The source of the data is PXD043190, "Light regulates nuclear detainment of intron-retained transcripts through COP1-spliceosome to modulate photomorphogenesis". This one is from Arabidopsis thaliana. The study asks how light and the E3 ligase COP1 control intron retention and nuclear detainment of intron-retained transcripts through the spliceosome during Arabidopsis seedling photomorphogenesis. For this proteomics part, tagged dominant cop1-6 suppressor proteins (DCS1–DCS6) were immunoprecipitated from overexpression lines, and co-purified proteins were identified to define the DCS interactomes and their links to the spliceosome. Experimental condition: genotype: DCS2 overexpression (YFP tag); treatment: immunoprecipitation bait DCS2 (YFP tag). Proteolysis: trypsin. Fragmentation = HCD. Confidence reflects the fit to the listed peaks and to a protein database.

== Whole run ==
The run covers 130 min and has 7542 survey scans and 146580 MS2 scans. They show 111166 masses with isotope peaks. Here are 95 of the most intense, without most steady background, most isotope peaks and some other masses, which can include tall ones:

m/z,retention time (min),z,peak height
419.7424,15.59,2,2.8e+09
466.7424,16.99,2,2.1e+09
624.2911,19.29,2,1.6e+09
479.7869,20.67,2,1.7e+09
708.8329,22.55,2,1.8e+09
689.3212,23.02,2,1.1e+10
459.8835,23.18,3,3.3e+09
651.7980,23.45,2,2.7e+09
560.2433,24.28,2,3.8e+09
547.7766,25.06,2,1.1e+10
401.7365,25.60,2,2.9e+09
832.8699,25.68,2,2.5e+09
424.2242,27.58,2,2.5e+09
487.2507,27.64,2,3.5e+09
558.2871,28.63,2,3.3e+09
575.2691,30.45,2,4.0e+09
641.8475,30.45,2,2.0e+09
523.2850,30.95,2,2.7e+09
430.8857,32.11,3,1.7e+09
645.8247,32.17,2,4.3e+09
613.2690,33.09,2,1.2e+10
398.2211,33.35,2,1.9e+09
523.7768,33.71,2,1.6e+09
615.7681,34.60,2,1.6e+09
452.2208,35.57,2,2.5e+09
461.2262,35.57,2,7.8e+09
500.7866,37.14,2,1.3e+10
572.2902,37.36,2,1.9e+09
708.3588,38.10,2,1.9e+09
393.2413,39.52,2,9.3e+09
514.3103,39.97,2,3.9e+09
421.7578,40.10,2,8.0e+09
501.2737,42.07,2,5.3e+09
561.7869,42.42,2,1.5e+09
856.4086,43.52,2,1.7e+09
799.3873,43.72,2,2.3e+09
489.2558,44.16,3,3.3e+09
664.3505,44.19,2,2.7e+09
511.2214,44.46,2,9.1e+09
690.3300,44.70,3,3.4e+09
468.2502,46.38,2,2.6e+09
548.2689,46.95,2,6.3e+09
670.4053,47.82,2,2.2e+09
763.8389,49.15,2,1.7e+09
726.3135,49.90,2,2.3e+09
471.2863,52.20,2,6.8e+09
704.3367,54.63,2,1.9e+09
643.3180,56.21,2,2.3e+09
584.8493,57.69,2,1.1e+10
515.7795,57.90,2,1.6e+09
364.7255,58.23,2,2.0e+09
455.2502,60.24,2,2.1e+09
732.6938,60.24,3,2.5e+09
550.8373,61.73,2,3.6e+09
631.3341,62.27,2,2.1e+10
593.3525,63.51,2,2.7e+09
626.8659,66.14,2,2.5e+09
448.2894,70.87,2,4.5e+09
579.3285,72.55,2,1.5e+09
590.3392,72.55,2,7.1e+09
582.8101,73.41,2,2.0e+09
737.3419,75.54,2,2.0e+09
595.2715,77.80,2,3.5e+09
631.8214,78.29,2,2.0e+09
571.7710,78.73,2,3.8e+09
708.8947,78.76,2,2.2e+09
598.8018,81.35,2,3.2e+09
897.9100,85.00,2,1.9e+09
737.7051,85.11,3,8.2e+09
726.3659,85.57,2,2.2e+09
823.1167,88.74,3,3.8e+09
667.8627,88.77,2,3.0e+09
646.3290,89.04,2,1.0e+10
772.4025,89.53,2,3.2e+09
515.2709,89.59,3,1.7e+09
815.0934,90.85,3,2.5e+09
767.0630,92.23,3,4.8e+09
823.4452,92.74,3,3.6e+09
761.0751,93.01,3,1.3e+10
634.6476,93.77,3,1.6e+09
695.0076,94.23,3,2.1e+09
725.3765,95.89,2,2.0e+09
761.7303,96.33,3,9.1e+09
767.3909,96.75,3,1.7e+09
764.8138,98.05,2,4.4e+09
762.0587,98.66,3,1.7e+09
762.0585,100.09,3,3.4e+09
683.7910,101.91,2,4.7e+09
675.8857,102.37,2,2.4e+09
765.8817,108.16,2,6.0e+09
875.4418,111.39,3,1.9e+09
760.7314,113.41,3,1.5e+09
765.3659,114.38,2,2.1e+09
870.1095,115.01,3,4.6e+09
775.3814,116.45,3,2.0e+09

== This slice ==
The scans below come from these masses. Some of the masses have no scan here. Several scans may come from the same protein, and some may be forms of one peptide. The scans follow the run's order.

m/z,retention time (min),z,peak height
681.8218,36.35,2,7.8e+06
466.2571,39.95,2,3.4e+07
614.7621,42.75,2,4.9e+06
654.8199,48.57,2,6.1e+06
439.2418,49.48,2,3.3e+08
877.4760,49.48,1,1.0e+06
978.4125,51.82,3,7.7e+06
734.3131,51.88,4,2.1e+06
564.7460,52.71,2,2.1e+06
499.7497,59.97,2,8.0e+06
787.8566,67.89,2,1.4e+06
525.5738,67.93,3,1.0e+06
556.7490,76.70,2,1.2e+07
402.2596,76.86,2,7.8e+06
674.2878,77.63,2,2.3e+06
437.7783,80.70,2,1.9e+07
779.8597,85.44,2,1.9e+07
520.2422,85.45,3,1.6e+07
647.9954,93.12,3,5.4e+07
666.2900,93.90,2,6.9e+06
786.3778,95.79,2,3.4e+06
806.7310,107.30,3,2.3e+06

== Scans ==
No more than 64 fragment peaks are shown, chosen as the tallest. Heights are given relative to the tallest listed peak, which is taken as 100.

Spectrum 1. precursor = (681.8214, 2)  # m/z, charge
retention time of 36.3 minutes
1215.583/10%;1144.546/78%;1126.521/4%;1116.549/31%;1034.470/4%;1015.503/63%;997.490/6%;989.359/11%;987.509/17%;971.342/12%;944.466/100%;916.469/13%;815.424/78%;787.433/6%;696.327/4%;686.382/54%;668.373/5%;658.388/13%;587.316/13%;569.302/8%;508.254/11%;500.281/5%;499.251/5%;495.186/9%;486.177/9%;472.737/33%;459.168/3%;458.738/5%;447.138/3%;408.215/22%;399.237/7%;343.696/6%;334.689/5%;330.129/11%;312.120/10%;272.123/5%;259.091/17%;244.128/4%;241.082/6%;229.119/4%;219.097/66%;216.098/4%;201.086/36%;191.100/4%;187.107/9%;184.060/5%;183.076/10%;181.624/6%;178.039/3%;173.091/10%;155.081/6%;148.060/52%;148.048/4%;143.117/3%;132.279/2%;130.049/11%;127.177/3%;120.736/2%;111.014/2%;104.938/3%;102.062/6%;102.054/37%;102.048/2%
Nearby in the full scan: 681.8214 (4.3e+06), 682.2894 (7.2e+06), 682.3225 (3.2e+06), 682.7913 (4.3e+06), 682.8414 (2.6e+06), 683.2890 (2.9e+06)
Peptide call: RIETSVEEAEAE
Chance of being right: 0.99
From: At2g26500 (At2g26500, O48717)
Labelled peaks: 148.060 y1; 219.097 y2; 399.237 b3; 500.281 b4; 587.316 b5; 686.382 b6; 343.696 b6++; 815.424 b7; 408.215 b7++; 944.466 b8; 472.737 b8++; 1015.503 b9; 508.254 b9++; 1144.546 b10; 1215.583 b11; 130.049 y1-H2O; 201.086 y2-H2O; 330.129 y3-H2O; 569.302 b5-H2O; 668.373 b6-H2O; 334.689 b6-H2O++; 997.490 b9-H2O; 499.251 b9-H2O++; 658.388 a6; 787.433 a7; 916.469 a8; 987.509 a9; 1116.549 a10; 187.107 internal SV; 229.119 internal VE; 241.082 internal EE-H2O; 259.091 internal EE; 272.123 internal AEA; 459.168 internal EEAE; 102.054 imm. E

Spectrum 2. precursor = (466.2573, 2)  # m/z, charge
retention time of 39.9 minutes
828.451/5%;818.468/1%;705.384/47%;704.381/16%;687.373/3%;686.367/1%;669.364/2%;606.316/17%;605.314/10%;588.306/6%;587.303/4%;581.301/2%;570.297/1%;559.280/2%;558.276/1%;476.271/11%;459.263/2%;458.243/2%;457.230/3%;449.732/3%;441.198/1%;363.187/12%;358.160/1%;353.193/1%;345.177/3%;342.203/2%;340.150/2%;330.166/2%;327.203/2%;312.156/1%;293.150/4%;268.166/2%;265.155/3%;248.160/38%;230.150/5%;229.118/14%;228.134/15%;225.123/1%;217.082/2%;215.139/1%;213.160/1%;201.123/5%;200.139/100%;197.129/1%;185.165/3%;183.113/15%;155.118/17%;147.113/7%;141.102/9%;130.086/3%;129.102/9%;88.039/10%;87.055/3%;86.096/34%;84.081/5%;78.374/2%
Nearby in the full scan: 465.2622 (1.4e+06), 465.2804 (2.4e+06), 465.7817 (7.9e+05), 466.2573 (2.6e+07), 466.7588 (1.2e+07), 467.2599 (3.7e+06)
Peptide call: NIVELDTK
Chance of being right: 0.99
From: Small ribosomal subunit protein eS19z (RPS19A, Q9SGA6)
Labelled peaks: 147.113 y1; 248.160 y2; 363.187 y3; 476.271 y4; 605.314 y5; 704.381 y6; 228.134 b2; 327.203 b3; 129.102 y1-H2O; 130.086 y1-NH3; 230.150 y2-H2O; 345.177 y3-H2O; 587.303 y5-H2O; 686.367 y6-H2O; 87.055 a1; 200.139 a2; 185.165 internal IV-CO; 201.123 internal VE-CO; 213.160 internal IV; 217.082 internal DT; 229.118 internal VE; 312.156 internal LDT-H2O; 330.166 internal LDT; 340.150 internal ELD-H2O; 342.203 internal IVE; 358.160 internal ELD; 457.230 internal VELD; 84.081 imm. K-NH3; 86.096 imm. L/I; 88.039 imm. D

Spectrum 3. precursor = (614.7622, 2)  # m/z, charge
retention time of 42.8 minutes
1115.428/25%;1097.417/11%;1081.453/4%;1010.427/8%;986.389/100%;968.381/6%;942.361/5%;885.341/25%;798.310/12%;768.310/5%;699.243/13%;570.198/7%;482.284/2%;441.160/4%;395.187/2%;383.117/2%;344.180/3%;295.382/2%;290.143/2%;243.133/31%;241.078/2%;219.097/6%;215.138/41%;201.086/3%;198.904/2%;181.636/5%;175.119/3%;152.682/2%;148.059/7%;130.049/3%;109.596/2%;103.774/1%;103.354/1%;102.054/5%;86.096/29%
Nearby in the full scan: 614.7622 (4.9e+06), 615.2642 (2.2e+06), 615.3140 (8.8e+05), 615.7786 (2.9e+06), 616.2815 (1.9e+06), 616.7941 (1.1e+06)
Against scan 1, the neutral mass is about 134.12 Da lighter. The peaks in common include scan 1's y1 and y2. Moved by the same mass: that scan's b10 to 1010.427 (b9 here), b11 to 1081.453 (b10 here).
Peptide call: IETSVEEAEAE with a sodium ion in place of a proton (+21.982 Da) (unlocalised)
Chance of being right: 0.90
From: At2g26500 (At2g26500, O48717)
Labelled peaks: 148.059 y1; 219.097 y2; 441.160 y4; 570.198 y5; 699.243 y6; 798.310 y7; 885.341 y8; 986.389 y9; 1115.428 y10; 243.133 b2; 344.180 b3; 1010.427 b9; 1081.453 b10; 130.049 y1-H2O; 201.086 y2-H2O; 968.381 y9-H2O; 1097.417 y10-H2O; 215.138 a2; 86.096 imm. L/I; 102.054 imm. E

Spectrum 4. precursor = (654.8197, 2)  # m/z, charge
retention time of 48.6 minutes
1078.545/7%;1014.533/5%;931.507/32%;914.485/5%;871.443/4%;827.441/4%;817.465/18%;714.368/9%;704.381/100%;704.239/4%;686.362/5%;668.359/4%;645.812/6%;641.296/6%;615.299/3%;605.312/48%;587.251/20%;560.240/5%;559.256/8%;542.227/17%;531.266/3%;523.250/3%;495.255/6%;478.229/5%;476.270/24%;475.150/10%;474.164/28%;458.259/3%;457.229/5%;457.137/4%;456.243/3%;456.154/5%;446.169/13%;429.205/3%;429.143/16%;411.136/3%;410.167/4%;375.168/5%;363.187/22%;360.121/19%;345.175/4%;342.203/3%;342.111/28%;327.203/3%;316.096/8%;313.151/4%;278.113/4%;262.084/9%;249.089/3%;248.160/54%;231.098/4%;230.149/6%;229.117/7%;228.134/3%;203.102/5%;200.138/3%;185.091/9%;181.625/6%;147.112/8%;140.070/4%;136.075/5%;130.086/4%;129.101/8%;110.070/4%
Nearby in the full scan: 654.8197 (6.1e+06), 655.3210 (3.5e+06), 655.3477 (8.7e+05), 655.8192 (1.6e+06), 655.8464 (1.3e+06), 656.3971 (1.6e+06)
Compared with scan 2, this peptide measures about 377.12 Da heavier. Shared peaks include that scan's y1, y2, y3, y4, y5 and y6.
Peptide call: ETM[+15.9949]NIVELDTK
Chance of being right: 0.99
From: Small ribosomal subunit protein eS19z (RPS19A, Q9SGA6)
Labelled peaks: 147.112 y1; 248.160 y2; 363.187 y3; 476.270 y4; 605.312 y5; 704.381 y6; 817.465 y7; 931.507 y8; 1078.545 y9; 231.098 b2; 129.101 y1-H2O; 130.086 y1-NH3; 230.149 y2-H2O; 345.175 y3-H2O; 458.259 y4-H2O; 914.485 y8-NH3; 531.266 y9-NH3++; 360.121 b3-H2O; 474.164 b4-H2O; 475.150 b4-NH3; 587.251 b5-H2O; 203.102 a2; 645.812 parent-H2O++; 200.138 internal NI-CO; 228.134 internal NI; 229.117 internal VE; 249.089 internal TM[+15.9949]; 262.084 internal M[+15.9949]N; 327.203 internal NIV; 342.203 internal IVE; 375.168 internal M[+15.9949]NI; 456.243 internal NIVE; 457.229 internal VELD

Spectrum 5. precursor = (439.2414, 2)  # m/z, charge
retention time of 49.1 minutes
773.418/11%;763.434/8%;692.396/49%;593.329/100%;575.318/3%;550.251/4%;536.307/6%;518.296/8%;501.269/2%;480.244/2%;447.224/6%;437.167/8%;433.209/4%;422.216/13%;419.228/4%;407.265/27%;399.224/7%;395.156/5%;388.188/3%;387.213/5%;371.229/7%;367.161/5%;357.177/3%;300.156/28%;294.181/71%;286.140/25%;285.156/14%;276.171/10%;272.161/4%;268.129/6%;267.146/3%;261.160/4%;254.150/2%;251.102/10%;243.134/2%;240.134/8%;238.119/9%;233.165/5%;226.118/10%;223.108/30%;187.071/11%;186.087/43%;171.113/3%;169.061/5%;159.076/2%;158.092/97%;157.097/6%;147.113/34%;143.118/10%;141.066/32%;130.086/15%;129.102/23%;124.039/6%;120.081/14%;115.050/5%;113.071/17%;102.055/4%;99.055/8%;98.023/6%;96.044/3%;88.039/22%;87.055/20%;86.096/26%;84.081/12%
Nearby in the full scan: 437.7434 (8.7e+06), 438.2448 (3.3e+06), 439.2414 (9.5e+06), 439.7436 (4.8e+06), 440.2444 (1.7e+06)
Peptide call: NAVGEIFK
Chance of being right: 0.99
From: At2g26500 (At2g26500, O48717)
Labelled peaks: 147.113 y1; 294.181 y2; 407.265 y3; 536.307 y4; 593.329 y5; 692.396 y6; 763.434 y7; 186.087 b2; 285.156 b3; 129.102 y1-H2O; 130.086 y1-NH3; 276.171 y2-H2O; 518.296 y4-H2O; 575.318 y5-H2O; 169.061 b2-NH3; 267.146 b3-H2O; 268.129 b3-NH3; 87.055 a1; 158.092 a2; 143.118 internal AV-CO; 157.097 internal VG; 159.076 internal GE-CO; 171.113 internal AV; 187.071 internal GE; 233.165 internal IF-CO; 243.134 internal EI; 261.160 internal IF; 286.140 internal VGE; 300.156 internal GEI; 357.177 internal AVGE; 399.224 internal VGEI; 447.224 internal GEIF; 84.081 imm. K-NH3; 86.096 imm. L/I; 102.055 imm. E; 120.081 imm. F

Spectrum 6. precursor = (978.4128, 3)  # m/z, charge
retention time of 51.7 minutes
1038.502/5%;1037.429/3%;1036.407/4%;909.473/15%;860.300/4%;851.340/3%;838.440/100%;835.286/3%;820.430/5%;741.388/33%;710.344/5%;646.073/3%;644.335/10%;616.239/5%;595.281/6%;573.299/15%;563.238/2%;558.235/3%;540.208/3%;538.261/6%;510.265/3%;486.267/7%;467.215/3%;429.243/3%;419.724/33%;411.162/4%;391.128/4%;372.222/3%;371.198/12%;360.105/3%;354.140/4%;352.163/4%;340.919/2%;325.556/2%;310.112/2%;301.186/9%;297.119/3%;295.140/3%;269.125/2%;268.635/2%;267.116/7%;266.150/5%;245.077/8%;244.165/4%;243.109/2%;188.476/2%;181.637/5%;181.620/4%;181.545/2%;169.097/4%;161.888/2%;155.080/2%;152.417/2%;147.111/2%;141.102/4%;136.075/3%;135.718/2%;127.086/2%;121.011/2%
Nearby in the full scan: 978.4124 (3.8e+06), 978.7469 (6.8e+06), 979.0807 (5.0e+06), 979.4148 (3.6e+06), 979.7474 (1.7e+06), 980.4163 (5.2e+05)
Peptide call: MYQGGAGGEAGGPGASGMDEDEAPPASGGAGPK
Chance of being right: 0.90
From: Heat shock 70 kDa protein 2 (HSP70-2, P22954)
Labelled peaks: 147.111 y1; 244.165 y2; 301.186 y3; 372.222 y4; 429.243 y5; 486.267 y6; 573.299 y7; 644.335 y8; 741.388 y9; 371.198 y9++; 838.440 y10; 419.724 y10++; 909.473 y11; 851.340 b9; 1036.407 b12; 820.430 y10-H2O; 267.116 a2; 127.086 internal GP-CO; 141.102 internal AP-CO; 155.080 internal GP; 169.097 internal AP; 243.109 internal QGG; 245.077 internal DE; 266.150 internal APP; 269.125 internal GGPG; 360.105 internal DED; 391.128 internal SGMD; 136.075 imm. Y

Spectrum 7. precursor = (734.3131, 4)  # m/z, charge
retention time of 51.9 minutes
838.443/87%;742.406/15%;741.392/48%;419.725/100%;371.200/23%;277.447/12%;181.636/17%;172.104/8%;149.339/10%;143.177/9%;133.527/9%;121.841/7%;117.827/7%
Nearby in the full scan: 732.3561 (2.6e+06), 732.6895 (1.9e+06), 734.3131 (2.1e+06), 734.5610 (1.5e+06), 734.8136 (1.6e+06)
Peptide call: MYQGGAGGEAGGPGASGMDEDEAPPASGGAGPK as its M+1 isotope
Chance of being right: 0.60
From: Heat shock 70 kDa protein 2 (HSP70-2, P22954), if the peptide is right
Labelled peaks: 741.392 y9; 371.200 y9++; 838.443 y10; 419.725 y10++

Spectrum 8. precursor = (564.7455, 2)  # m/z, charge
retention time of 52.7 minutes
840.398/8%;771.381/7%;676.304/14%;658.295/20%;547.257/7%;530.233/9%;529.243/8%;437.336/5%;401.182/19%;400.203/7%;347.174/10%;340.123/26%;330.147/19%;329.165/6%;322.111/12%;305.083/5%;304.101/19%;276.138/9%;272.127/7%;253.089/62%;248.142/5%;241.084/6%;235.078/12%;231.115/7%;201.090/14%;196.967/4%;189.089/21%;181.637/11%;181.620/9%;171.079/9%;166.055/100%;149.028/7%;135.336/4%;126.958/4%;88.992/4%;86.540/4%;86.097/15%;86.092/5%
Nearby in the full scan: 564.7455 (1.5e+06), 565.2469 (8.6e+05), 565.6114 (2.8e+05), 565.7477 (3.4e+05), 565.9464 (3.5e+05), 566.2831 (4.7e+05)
Peptide call: QFAAEEISSM[+15.9949]
Chance of being right: 0.99
From: Heat shock 70 kDa protein 2 (HSP70-2, P22954) (or a close relative)
Labelled peaks: 166.055 y1; 253.089 y2; 340.123 y3; 276.138 b2; 347.174 b3; 547.257 b5; 676.304 b6; 189.089 y2-CH4SO; 235.078 y2-H2O; 322.111 y3-H2O; 329.165 b3-H2O; 330.147 b3-NH3; 400.203 b4-H2O; 401.182 b4-NH3; 529.243 b5-H2O; 530.233 b5-NH3; 658.295 b6-H2O; 771.381 b7-H2O; 248.142 a2; 201.090 internal AE; 272.127 internal AAE; 86.097 imm. L/I

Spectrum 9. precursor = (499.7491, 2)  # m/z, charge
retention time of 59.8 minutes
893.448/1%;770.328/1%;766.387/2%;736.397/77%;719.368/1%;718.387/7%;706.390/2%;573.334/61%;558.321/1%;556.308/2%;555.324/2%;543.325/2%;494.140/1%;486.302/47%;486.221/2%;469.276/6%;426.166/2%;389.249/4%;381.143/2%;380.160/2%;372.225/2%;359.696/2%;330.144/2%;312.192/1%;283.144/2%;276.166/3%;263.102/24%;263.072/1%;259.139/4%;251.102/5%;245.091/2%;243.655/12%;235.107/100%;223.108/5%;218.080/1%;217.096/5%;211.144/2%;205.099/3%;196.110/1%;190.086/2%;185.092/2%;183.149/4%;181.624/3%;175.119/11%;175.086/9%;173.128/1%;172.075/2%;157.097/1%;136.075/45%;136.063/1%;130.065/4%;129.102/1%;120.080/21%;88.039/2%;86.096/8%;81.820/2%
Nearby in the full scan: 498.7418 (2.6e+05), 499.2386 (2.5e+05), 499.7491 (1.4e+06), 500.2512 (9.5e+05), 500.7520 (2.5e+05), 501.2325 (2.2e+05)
Peptide call: DFYSPITR
Chance of being right: 0.99
From: Heat shock 70 kDa protein 2 (HSP70-2, P22954) (or a close relative)
Labelled peaks: 175.119 y1; 276.166 y2; 389.249 y3; 486.302 y4; 243.655 y4++; 573.334 y5; 736.397 y6; 263.102 b2; 426.166 b3; 259.139 y2-NH3; 372.225 y3-NH3; 469.276 y4-NH3; 555.324 y5-H2O; 556.308 y5-NH3; 718.387 y6-H2O; 719.368 y6-NH3; 359.696 y6-H2O++; 245.091 b2-H2O; 88.039 a1; 235.107 a2; 157.097 internal SP-CO; 183.149 internal PI-CO; 185.092 internal SP; 211.144 internal PI; 223.108 internal YS-CO; 251.102 internal YS; 312.192 internal PIT; 86.096 imm. L/I; 120.080 imm. F; 136.075 imm. Y

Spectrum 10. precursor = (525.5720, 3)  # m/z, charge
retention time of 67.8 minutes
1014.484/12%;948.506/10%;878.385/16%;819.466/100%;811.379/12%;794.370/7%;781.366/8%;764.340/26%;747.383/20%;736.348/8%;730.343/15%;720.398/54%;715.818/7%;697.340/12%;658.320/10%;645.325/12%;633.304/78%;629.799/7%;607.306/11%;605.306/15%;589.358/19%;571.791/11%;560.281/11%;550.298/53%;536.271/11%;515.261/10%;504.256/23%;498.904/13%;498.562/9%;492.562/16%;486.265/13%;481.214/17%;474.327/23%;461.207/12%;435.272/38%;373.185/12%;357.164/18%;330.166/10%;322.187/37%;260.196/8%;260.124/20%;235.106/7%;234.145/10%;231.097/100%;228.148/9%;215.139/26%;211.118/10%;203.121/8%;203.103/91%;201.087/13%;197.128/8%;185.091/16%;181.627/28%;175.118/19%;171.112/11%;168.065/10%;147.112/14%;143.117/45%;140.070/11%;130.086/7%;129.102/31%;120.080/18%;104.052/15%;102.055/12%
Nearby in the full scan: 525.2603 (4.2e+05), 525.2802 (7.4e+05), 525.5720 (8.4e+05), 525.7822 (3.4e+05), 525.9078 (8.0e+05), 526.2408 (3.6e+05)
Peptide call: ARFEEMNM[+15.9949]DLFR
Chance of being right: 0.99
From: Heat shock 70 kDa protein 2 (HSP70-2, P22954) (or a close relative)
Labelled peaks: 175.118 y1; 322.187 y2; 435.272 y3; 550.298 y4; 697.340 y5; 811.379 y6; 228.148 b2; 504.256 b4; 633.304 b5; 764.340 b6; 878.385 b7; 747.383 y6-CH4SO; 211.118 b2-NH3; 605.306 a5; 736.348 a6; 102.055 imm. E; 104.052 imm. M; 120.080 imm. F

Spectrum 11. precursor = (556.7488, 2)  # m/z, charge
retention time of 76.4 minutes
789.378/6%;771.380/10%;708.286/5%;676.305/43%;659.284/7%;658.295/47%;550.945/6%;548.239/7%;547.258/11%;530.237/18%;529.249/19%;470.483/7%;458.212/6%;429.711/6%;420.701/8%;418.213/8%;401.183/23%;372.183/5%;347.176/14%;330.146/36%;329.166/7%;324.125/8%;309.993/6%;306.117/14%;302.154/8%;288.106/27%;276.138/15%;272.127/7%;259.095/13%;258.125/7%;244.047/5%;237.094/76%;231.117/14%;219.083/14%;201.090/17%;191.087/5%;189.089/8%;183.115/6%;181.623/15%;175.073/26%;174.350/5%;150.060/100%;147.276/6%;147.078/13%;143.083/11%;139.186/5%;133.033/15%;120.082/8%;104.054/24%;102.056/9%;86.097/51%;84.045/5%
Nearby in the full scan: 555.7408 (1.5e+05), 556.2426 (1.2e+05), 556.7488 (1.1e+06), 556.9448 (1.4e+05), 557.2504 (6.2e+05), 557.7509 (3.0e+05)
Against scan 8, this peptide measures about 15.99 Da lighter. Recurring here: scan 8's b2, b3, b5 and b6. Moved by the same mass: scan 8's y1 to 150.060, y2 to 237.094, y3 to 324.125.
Peptide call: QFAAEEISSM
Chance of being right: 0.99
From: Heat shock 70 kDa protein 2 (HSP70-2, P22954) (or a close relative)
Labelled peaks: 150.060 y1; 237.094 y2; 324.125 y3; 276.138 b2; 347.176 b3; 418.213 b4; 547.258 b5; 676.305 b6; 219.083 y2-H2O; 306.117 y3-H2O; 258.125 b2-H2O; 329.166 b3-H2O; 330.146 b3-NH3; 401.183 b4-NH3; 529.249 b5-H2O; 530.237 b5-NH3; 658.295 b6-H2O; 771.380 b7-H2O; 548.239 parent-NH3++; 143.083 internal AA; 147.078 internal SS-CO; 175.073 internal SS; 201.090 internal AE; 259.095 internal EE; 272.127 internal AAE; 372.183 internal EEI; 84.045 imm. E-H2O; 86.097 imm. L/I; 102.056 imm. E; 104.054 imm. M; 120.082 imm. F

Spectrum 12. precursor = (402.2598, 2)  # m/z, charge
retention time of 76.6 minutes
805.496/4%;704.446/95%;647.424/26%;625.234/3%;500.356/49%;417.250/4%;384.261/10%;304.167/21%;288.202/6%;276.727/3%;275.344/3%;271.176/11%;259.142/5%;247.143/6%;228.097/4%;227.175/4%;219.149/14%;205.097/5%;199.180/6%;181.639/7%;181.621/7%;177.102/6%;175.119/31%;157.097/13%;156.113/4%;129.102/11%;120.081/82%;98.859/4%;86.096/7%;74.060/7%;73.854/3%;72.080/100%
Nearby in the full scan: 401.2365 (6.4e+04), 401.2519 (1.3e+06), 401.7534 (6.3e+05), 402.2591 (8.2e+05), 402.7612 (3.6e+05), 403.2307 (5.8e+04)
Peptide call: VGFVLLR
Chance of being right: 0.99
From: At2g26500 (At2g26500, O48717)
Labelled peaks: 175.119 y1; 288.202 y2; 500.356 y4; 647.424 y5; 704.446 y6; 157.097 b2; 304.167 b3; 271.176 y2-NH3; 384.261 y3-NH3; 129.102 a2; 177.102 internal GF-CO; 199.180 internal LL-CO; 205.097 internal GF; 219.149 internal FV-CO; 227.175 internal LL; 247.143 internal FV; 417.250 internal GFVL; 72.080 imm. V; 86.096 imm. L/I; 120.081 imm. F

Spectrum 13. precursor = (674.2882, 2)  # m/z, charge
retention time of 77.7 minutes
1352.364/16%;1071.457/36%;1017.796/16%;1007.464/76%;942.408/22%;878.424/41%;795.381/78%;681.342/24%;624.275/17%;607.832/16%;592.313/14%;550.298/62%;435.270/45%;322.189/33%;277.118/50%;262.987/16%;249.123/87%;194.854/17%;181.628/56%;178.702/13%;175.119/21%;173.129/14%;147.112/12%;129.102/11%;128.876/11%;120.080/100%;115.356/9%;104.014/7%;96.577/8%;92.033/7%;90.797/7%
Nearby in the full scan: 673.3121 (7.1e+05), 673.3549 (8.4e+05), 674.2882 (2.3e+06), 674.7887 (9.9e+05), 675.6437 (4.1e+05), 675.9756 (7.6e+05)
Relative to scan 10, this peptide measures about 227.13 Da lighter. Recurring here: that scan's y1, y2, y3 and y4. Shifted by that mass: scan 10's b4 to 277.118 (b2 here).
Peptide call: FEEM[+15.9949]NMDLFR
Chance of being right: 0.99
From: Heat shock 70 kDa protein 2 (HSP70-2, P22954) (or a close relative)
Labelled peaks: 175.119 y1; 322.189 y2; 435.270 y3; 550.298 y4; 681.342 y5; 795.381 y6; 942.408 y7; 1071.457 y8; 277.118 b2; 878.424 y7-CH4SO; 1007.464 y8-CH4SO; 249.123 a2; 120.080 imm. F

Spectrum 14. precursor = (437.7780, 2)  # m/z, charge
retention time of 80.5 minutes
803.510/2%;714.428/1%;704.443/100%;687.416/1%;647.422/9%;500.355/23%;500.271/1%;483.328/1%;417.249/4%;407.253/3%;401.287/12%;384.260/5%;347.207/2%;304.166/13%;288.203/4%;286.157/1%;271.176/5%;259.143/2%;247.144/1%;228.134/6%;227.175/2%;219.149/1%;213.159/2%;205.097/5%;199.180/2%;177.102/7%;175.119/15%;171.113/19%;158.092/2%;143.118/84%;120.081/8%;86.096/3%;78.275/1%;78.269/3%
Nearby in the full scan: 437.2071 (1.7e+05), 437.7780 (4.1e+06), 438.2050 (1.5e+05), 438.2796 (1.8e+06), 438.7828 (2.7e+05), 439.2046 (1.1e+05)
Against scan 12, this peptide measures about 71.04 Da heavier. Recurring here: scan 12's y1, y2, y4, y5 and y6. Shifted by that mass: that scan's b2 to 228.134 (b3 here).
Peptide call: AVGFVLLR
Chance of being right: 0.99
From: At2g26500 (At2g26500, O48717)
Labelled peaks: 175.119 y1; 288.203 y2; 401.287 y3; 500.355 y4; 647.422 y5; 704.443 y6; 803.510 y7; 171.113 b2; 228.134 b3; 158.092 y1-NH3; 271.176 y2-NH3; 384.260 y3-NH3; 483.328 y4-NH3; 687.416 y6-NH3; 143.118 a2; 177.102 internal GF-CO; 199.180 internal LL-CO; 205.097 internal GF; 213.159 internal VL; 219.149 internal FV-CO; 227.175 internal LL; 247.144 internal FV; 304.166 internal VGF; 417.249 internal GFVL; 86.096 imm. L/I; 120.081 imm. F

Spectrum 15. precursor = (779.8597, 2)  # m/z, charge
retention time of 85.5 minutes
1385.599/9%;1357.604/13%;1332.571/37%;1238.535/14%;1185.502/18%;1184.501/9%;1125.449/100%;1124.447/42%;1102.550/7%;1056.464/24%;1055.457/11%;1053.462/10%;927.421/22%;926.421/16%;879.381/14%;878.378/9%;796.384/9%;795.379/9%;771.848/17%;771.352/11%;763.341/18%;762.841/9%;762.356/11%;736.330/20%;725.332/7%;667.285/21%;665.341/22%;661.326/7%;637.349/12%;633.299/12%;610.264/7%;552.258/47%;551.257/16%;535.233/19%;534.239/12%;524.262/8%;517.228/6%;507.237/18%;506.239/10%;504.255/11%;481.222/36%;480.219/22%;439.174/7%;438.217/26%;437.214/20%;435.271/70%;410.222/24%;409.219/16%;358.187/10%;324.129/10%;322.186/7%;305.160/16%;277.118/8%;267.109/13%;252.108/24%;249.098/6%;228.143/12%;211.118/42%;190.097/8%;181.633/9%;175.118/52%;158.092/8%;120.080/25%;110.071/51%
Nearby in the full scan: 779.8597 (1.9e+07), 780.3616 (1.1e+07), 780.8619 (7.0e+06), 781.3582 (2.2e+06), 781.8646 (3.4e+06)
Against scan 10, the neutral mass is about 15.99 Da lighter. Shared peaks include that scan's b2, b4, b5, b7, y1, y2 and y3. Shifted by that mass: that scan's y6 to 795.379.
Peptide call: ARFEEMNMDLFR
Chance of being right: 0.99
From: Heat shock 70 kDa protein 2 (HSP70-2, P22954) (or a close relative)
Labelled peaks: 175.118 y1; 322.186 y2; 435.271 y3; 795.379 y6; 926.421 y7; 1055.457 y8; 1184.501 y9; 228.143 b2; 504.255 b4; 633.299 b5; 878.378 b7; 1124.447 b9; 158.092 y1-NH3; 305.160 y2-NH3; 211.118 b2-NH3; 358.187 b3-NH3; 610.264 b10-H2O++; 771.352 parent-NH3++; 120.080 imm. F; 771.848 parent-NH3++ M+1; 796.384 y6 M+1

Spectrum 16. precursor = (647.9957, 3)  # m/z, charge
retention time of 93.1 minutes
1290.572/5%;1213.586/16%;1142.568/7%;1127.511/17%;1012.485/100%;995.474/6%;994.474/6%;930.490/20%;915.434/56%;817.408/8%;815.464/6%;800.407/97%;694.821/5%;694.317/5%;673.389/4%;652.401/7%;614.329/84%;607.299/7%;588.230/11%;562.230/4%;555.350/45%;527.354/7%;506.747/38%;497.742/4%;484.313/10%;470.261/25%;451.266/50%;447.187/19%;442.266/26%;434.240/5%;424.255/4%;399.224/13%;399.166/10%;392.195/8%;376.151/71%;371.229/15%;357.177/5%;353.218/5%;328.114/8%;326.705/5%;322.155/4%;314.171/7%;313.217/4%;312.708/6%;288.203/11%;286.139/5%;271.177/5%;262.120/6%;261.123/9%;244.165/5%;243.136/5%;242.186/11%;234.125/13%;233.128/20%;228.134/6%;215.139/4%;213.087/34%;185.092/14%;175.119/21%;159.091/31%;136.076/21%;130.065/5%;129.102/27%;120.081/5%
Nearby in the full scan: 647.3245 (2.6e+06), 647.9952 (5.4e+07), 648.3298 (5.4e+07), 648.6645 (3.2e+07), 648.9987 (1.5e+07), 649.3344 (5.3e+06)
Peptide call: LKELAPYDPDWYYIR
Chance of being right: 0.99
From: Small ribosomal subunit protein eS19z (RPS19A, Q9SGA6) (or a close relative)
Labelled peaks: 175.119 y1; 288.203 y2; 451.266 y3; 614.329 y4; 800.407 y5; 915.434 y6; 1012.485 y7; 506.747 y7++; 1127.511 y8; 1290.572 y9; 694.317 y10++; 242.186 b2; 371.229 b3; 484.313 b4; 555.350 b5; 652.401 b6; 326.705 b6++; 815.464 b7; 930.490 b8; 1142.568 b10; 271.177 y2-NH3; 434.240 y3-NH3; 392.195 y5-NH3++; 994.474 y7-H2O; 497.742 y7-H2O++; 353.218 b3-H2O; 527.354 a5; 185.092 internal DP-CO; 213.087 internal DP; 233.128 internal PY-CO; 261.123 internal PY; 314.171 internal ELA; 328.114 internal DPD; 376.151 internal PYD; 399.166 internal PDW; 442.266 internal KELA; 447.187 internal APYD; 562.230 internal PDWY; 588.230 internal PYDPD; 136.076 imm. Y; 159.091 imm. W; 694.821 y10++ M+1; 995.474 y7-H2O M+1

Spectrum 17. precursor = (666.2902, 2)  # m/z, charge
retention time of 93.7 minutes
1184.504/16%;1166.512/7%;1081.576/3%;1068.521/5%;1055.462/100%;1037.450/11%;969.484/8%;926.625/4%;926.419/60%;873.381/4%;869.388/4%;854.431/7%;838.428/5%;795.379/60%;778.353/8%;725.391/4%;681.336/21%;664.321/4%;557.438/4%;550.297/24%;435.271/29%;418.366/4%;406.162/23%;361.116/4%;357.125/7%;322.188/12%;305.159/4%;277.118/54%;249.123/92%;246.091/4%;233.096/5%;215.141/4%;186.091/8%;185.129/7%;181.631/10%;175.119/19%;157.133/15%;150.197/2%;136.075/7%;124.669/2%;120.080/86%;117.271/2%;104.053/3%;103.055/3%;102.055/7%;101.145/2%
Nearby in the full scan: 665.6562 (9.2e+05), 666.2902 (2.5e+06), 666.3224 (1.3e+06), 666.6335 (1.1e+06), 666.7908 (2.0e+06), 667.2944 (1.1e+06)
Compared with scan 13, this peptide measures about 16.00 Da lighter. Recurring here: scan 13's b2, y1, y2, y3, y4, y5 and y6. Shifted by that mass: that scan's y7 to 926.419, y8 to 1055.462.
Peptide call: FEEMNMDLFR
Chance of being right: 0.99
From: Heat shock 70 kDa protein 2 (HSP70-2, P22954) (or a close relative)
Labelled peaks: 175.119 y1; 322.188 y2; 435.271 y3; 550.297 y4; 681.336 y5; 795.379 y6; 926.419 y7; 1055.462 y8; 1184.504 y9; 277.118 b2; 406.162 b3; 305.159 y2-NH3; 778.353 y6-NH3; 1037.450 y8-H2O; 249.123 a2; 246.091 internal MN; 361.116 internal NMD; 102.055 imm. E; 104.053 imm. M; 120.080 imm. F

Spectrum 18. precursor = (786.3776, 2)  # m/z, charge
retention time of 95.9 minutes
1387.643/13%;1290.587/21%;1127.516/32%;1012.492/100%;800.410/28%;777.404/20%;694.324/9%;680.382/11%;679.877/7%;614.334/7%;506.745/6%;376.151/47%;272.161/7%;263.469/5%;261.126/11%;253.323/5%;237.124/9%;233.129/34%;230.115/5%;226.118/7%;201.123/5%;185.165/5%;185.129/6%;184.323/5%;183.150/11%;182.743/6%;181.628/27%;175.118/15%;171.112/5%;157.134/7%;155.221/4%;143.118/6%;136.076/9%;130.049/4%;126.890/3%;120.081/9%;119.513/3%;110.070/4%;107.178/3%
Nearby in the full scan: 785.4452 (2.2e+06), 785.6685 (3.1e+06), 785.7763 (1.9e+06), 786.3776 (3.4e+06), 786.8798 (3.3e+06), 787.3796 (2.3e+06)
Compared with scan 16, this peptide measures about 370.22 Da lighter. The peaks in common include that scan's y1, y4, y5, y7, y7++, y8, y9 and y10++. Moved by the same mass: scan 16's b5 to 185.129 (b2 here).
Peptide call: LAPYDPDWYYIR
Chance of being right: 0.99
From: Small ribosomal subunit protein eS19z (RPS19A, Q9SGA6) (or a close relative)
Labelled peaks: 175.118 y1; 614.334 y4; 800.410 y5; 1012.492 y7; 506.745 y7++; 1127.516 y8; 1290.587 y9; 1387.643 y10; 694.324 y10++; 185.129 b2; 157.134 a2; 233.129 internal PY-CO; 261.126 internal PY; 376.151 internal PYD; 136.076 imm. Y

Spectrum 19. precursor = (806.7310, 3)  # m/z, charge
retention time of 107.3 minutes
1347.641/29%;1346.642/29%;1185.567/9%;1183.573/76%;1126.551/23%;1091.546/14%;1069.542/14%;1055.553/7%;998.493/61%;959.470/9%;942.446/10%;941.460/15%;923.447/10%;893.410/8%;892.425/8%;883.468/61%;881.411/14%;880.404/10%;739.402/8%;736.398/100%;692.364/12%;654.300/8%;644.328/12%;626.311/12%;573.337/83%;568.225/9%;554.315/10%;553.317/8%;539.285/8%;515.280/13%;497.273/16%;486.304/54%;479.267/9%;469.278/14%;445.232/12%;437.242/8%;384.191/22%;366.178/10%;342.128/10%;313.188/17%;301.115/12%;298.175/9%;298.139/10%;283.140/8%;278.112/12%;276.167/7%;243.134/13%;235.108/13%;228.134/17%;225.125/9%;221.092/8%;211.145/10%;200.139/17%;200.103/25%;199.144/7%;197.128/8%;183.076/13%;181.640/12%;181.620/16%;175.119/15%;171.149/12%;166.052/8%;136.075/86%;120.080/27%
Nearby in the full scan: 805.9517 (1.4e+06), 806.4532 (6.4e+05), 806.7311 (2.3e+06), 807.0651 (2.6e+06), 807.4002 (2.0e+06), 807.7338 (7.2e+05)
Relative to scan 9, this peptide measures about 1419.69 Da heavier. Shared peaks include scan 9's y1, y2, y4, y5 and y6.
Peptide call: AQTTIEIDSLYGGADFYSPITR
Chance of being right: 0.99
From: Heat shock 70 kDa protein 2 (HSP70-2, P22954)
Labelled peaks: 175.119 y1; 276.167 y2; 486.304 y4; 573.337 y5; 736.398 y6; 883.468 y7; 998.493 y8; 1069.542 y9; 1126.551 y10; 1183.573 y11; 1346.642 y12; 200.103 b2; 515.280 b5; 644.328 b6; 959.470 b9; 469.278 y4-NH3; 183.076 b2-NH3; 283.140 b3-H2O; 384.191 b4-H2O; 497.273 b5-H2O; 626.311 b6-H2O; 739.402 b7-H2O; 941.460 b9-H2O; 942.446 b9-NH3; 211.145 internal PI; 221.092 internal YG; 225.125 internal IE-H2O; 243.134 internal IE; 278.112 internal YGG; 298.175 internal SPI; 301.115 internal GGAD; 445.232 internal TTIE; 120.080 imm. F; 136.075 imm. Y; 1347.641 y12 M+1

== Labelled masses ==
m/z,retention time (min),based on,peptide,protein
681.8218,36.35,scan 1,RIETSVEEAEAE,At2g26500 (O48717)
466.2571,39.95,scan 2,NIVELDTK,RPS19A
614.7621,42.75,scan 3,"IETSVEEAEAE and a sodium ion in place of a proton (+21.982 Da), position not fixed by the fragments",At2g26500 (O48717)
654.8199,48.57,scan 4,ETM[+15.9949]NIVELDTK,RPS19A
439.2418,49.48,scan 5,NAVGEIFK,At2g26500 (O48717)
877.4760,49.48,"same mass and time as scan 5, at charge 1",NAVGEIFK,At2g26500 (O48717)
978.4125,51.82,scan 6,MYQGGAGGEAGGPGASGMDEDEAPPASGGAGPK,HSP70-2
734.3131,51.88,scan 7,MYQGGAGGEAGGPGASGMDEDEAPPASGGAGPK as its M+1 isotope (uncertain),"HSP70-2, if the peptide is right"
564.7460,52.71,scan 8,QFAAEEISSM[+15.9949],HSP70-2 (or a close relative)
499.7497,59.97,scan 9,DFYSPITR,HSP70-2 (or a close relative)
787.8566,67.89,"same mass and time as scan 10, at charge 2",ARFEEMNM[+15.9949]DLFR,HSP70-2 (or a close relative)
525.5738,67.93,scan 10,ARFEEMNM[+15.9949]DLFR,HSP70-2 (or a close relative)
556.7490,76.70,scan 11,QFAAEEISSM,HSP70-2 (or a close relative)
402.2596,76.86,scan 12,VGFVLLR,At2g26500 (O48717)
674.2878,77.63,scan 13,FEEM[+15.9949]NMDLFR,HSP70-2 (or a close relative)
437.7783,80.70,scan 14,AVGFVLLR,At2g26500 (O48717)
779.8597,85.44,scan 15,ARFEEMNMDLFR,HSP70-2 (or a close relative)
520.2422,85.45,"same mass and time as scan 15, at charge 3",ARFEEMNMDLFR,HSP70-2 (or a close relative)
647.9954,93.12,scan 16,LKELAPYDPDWYYIR,RPS19A (or a close relative)
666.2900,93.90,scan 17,FEEMNMDLFR,HSP70-2 (or a close relative)
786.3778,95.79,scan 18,LAPYDPDWYYIR,RPS19A (or a close relative)
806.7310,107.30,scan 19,AQTTIEIDSLYGGADFYSPITR,HSP70-2

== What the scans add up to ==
- Scans 1, 3, 5, 12 and 14: 5 peptides of At2g26500 (At2g26500, O48717). These scans cover residues 86-93 and 107-125 of its 125 residues.
- Scans 2, 4, 16 and 18: 4 peptides of Small ribosomal subunit protein eS19z (RPS19A, Q9SGA6). These scans cover residues 43-57 and 109-119 of its 143 residues. 2 of the peptides could also come from a close relative.
- Scans 6, 8, 9, 10, 11, 13, 15, 17 and 19: 6 peptides of Heat shock 70 kDa protein 2 (HSP70-2, P22954). These scans cover residues 117-126, 284-317 and 616-648 of its 653 residues. 4 of the peptides could also come from a close relative. Scan 7 may belong here too.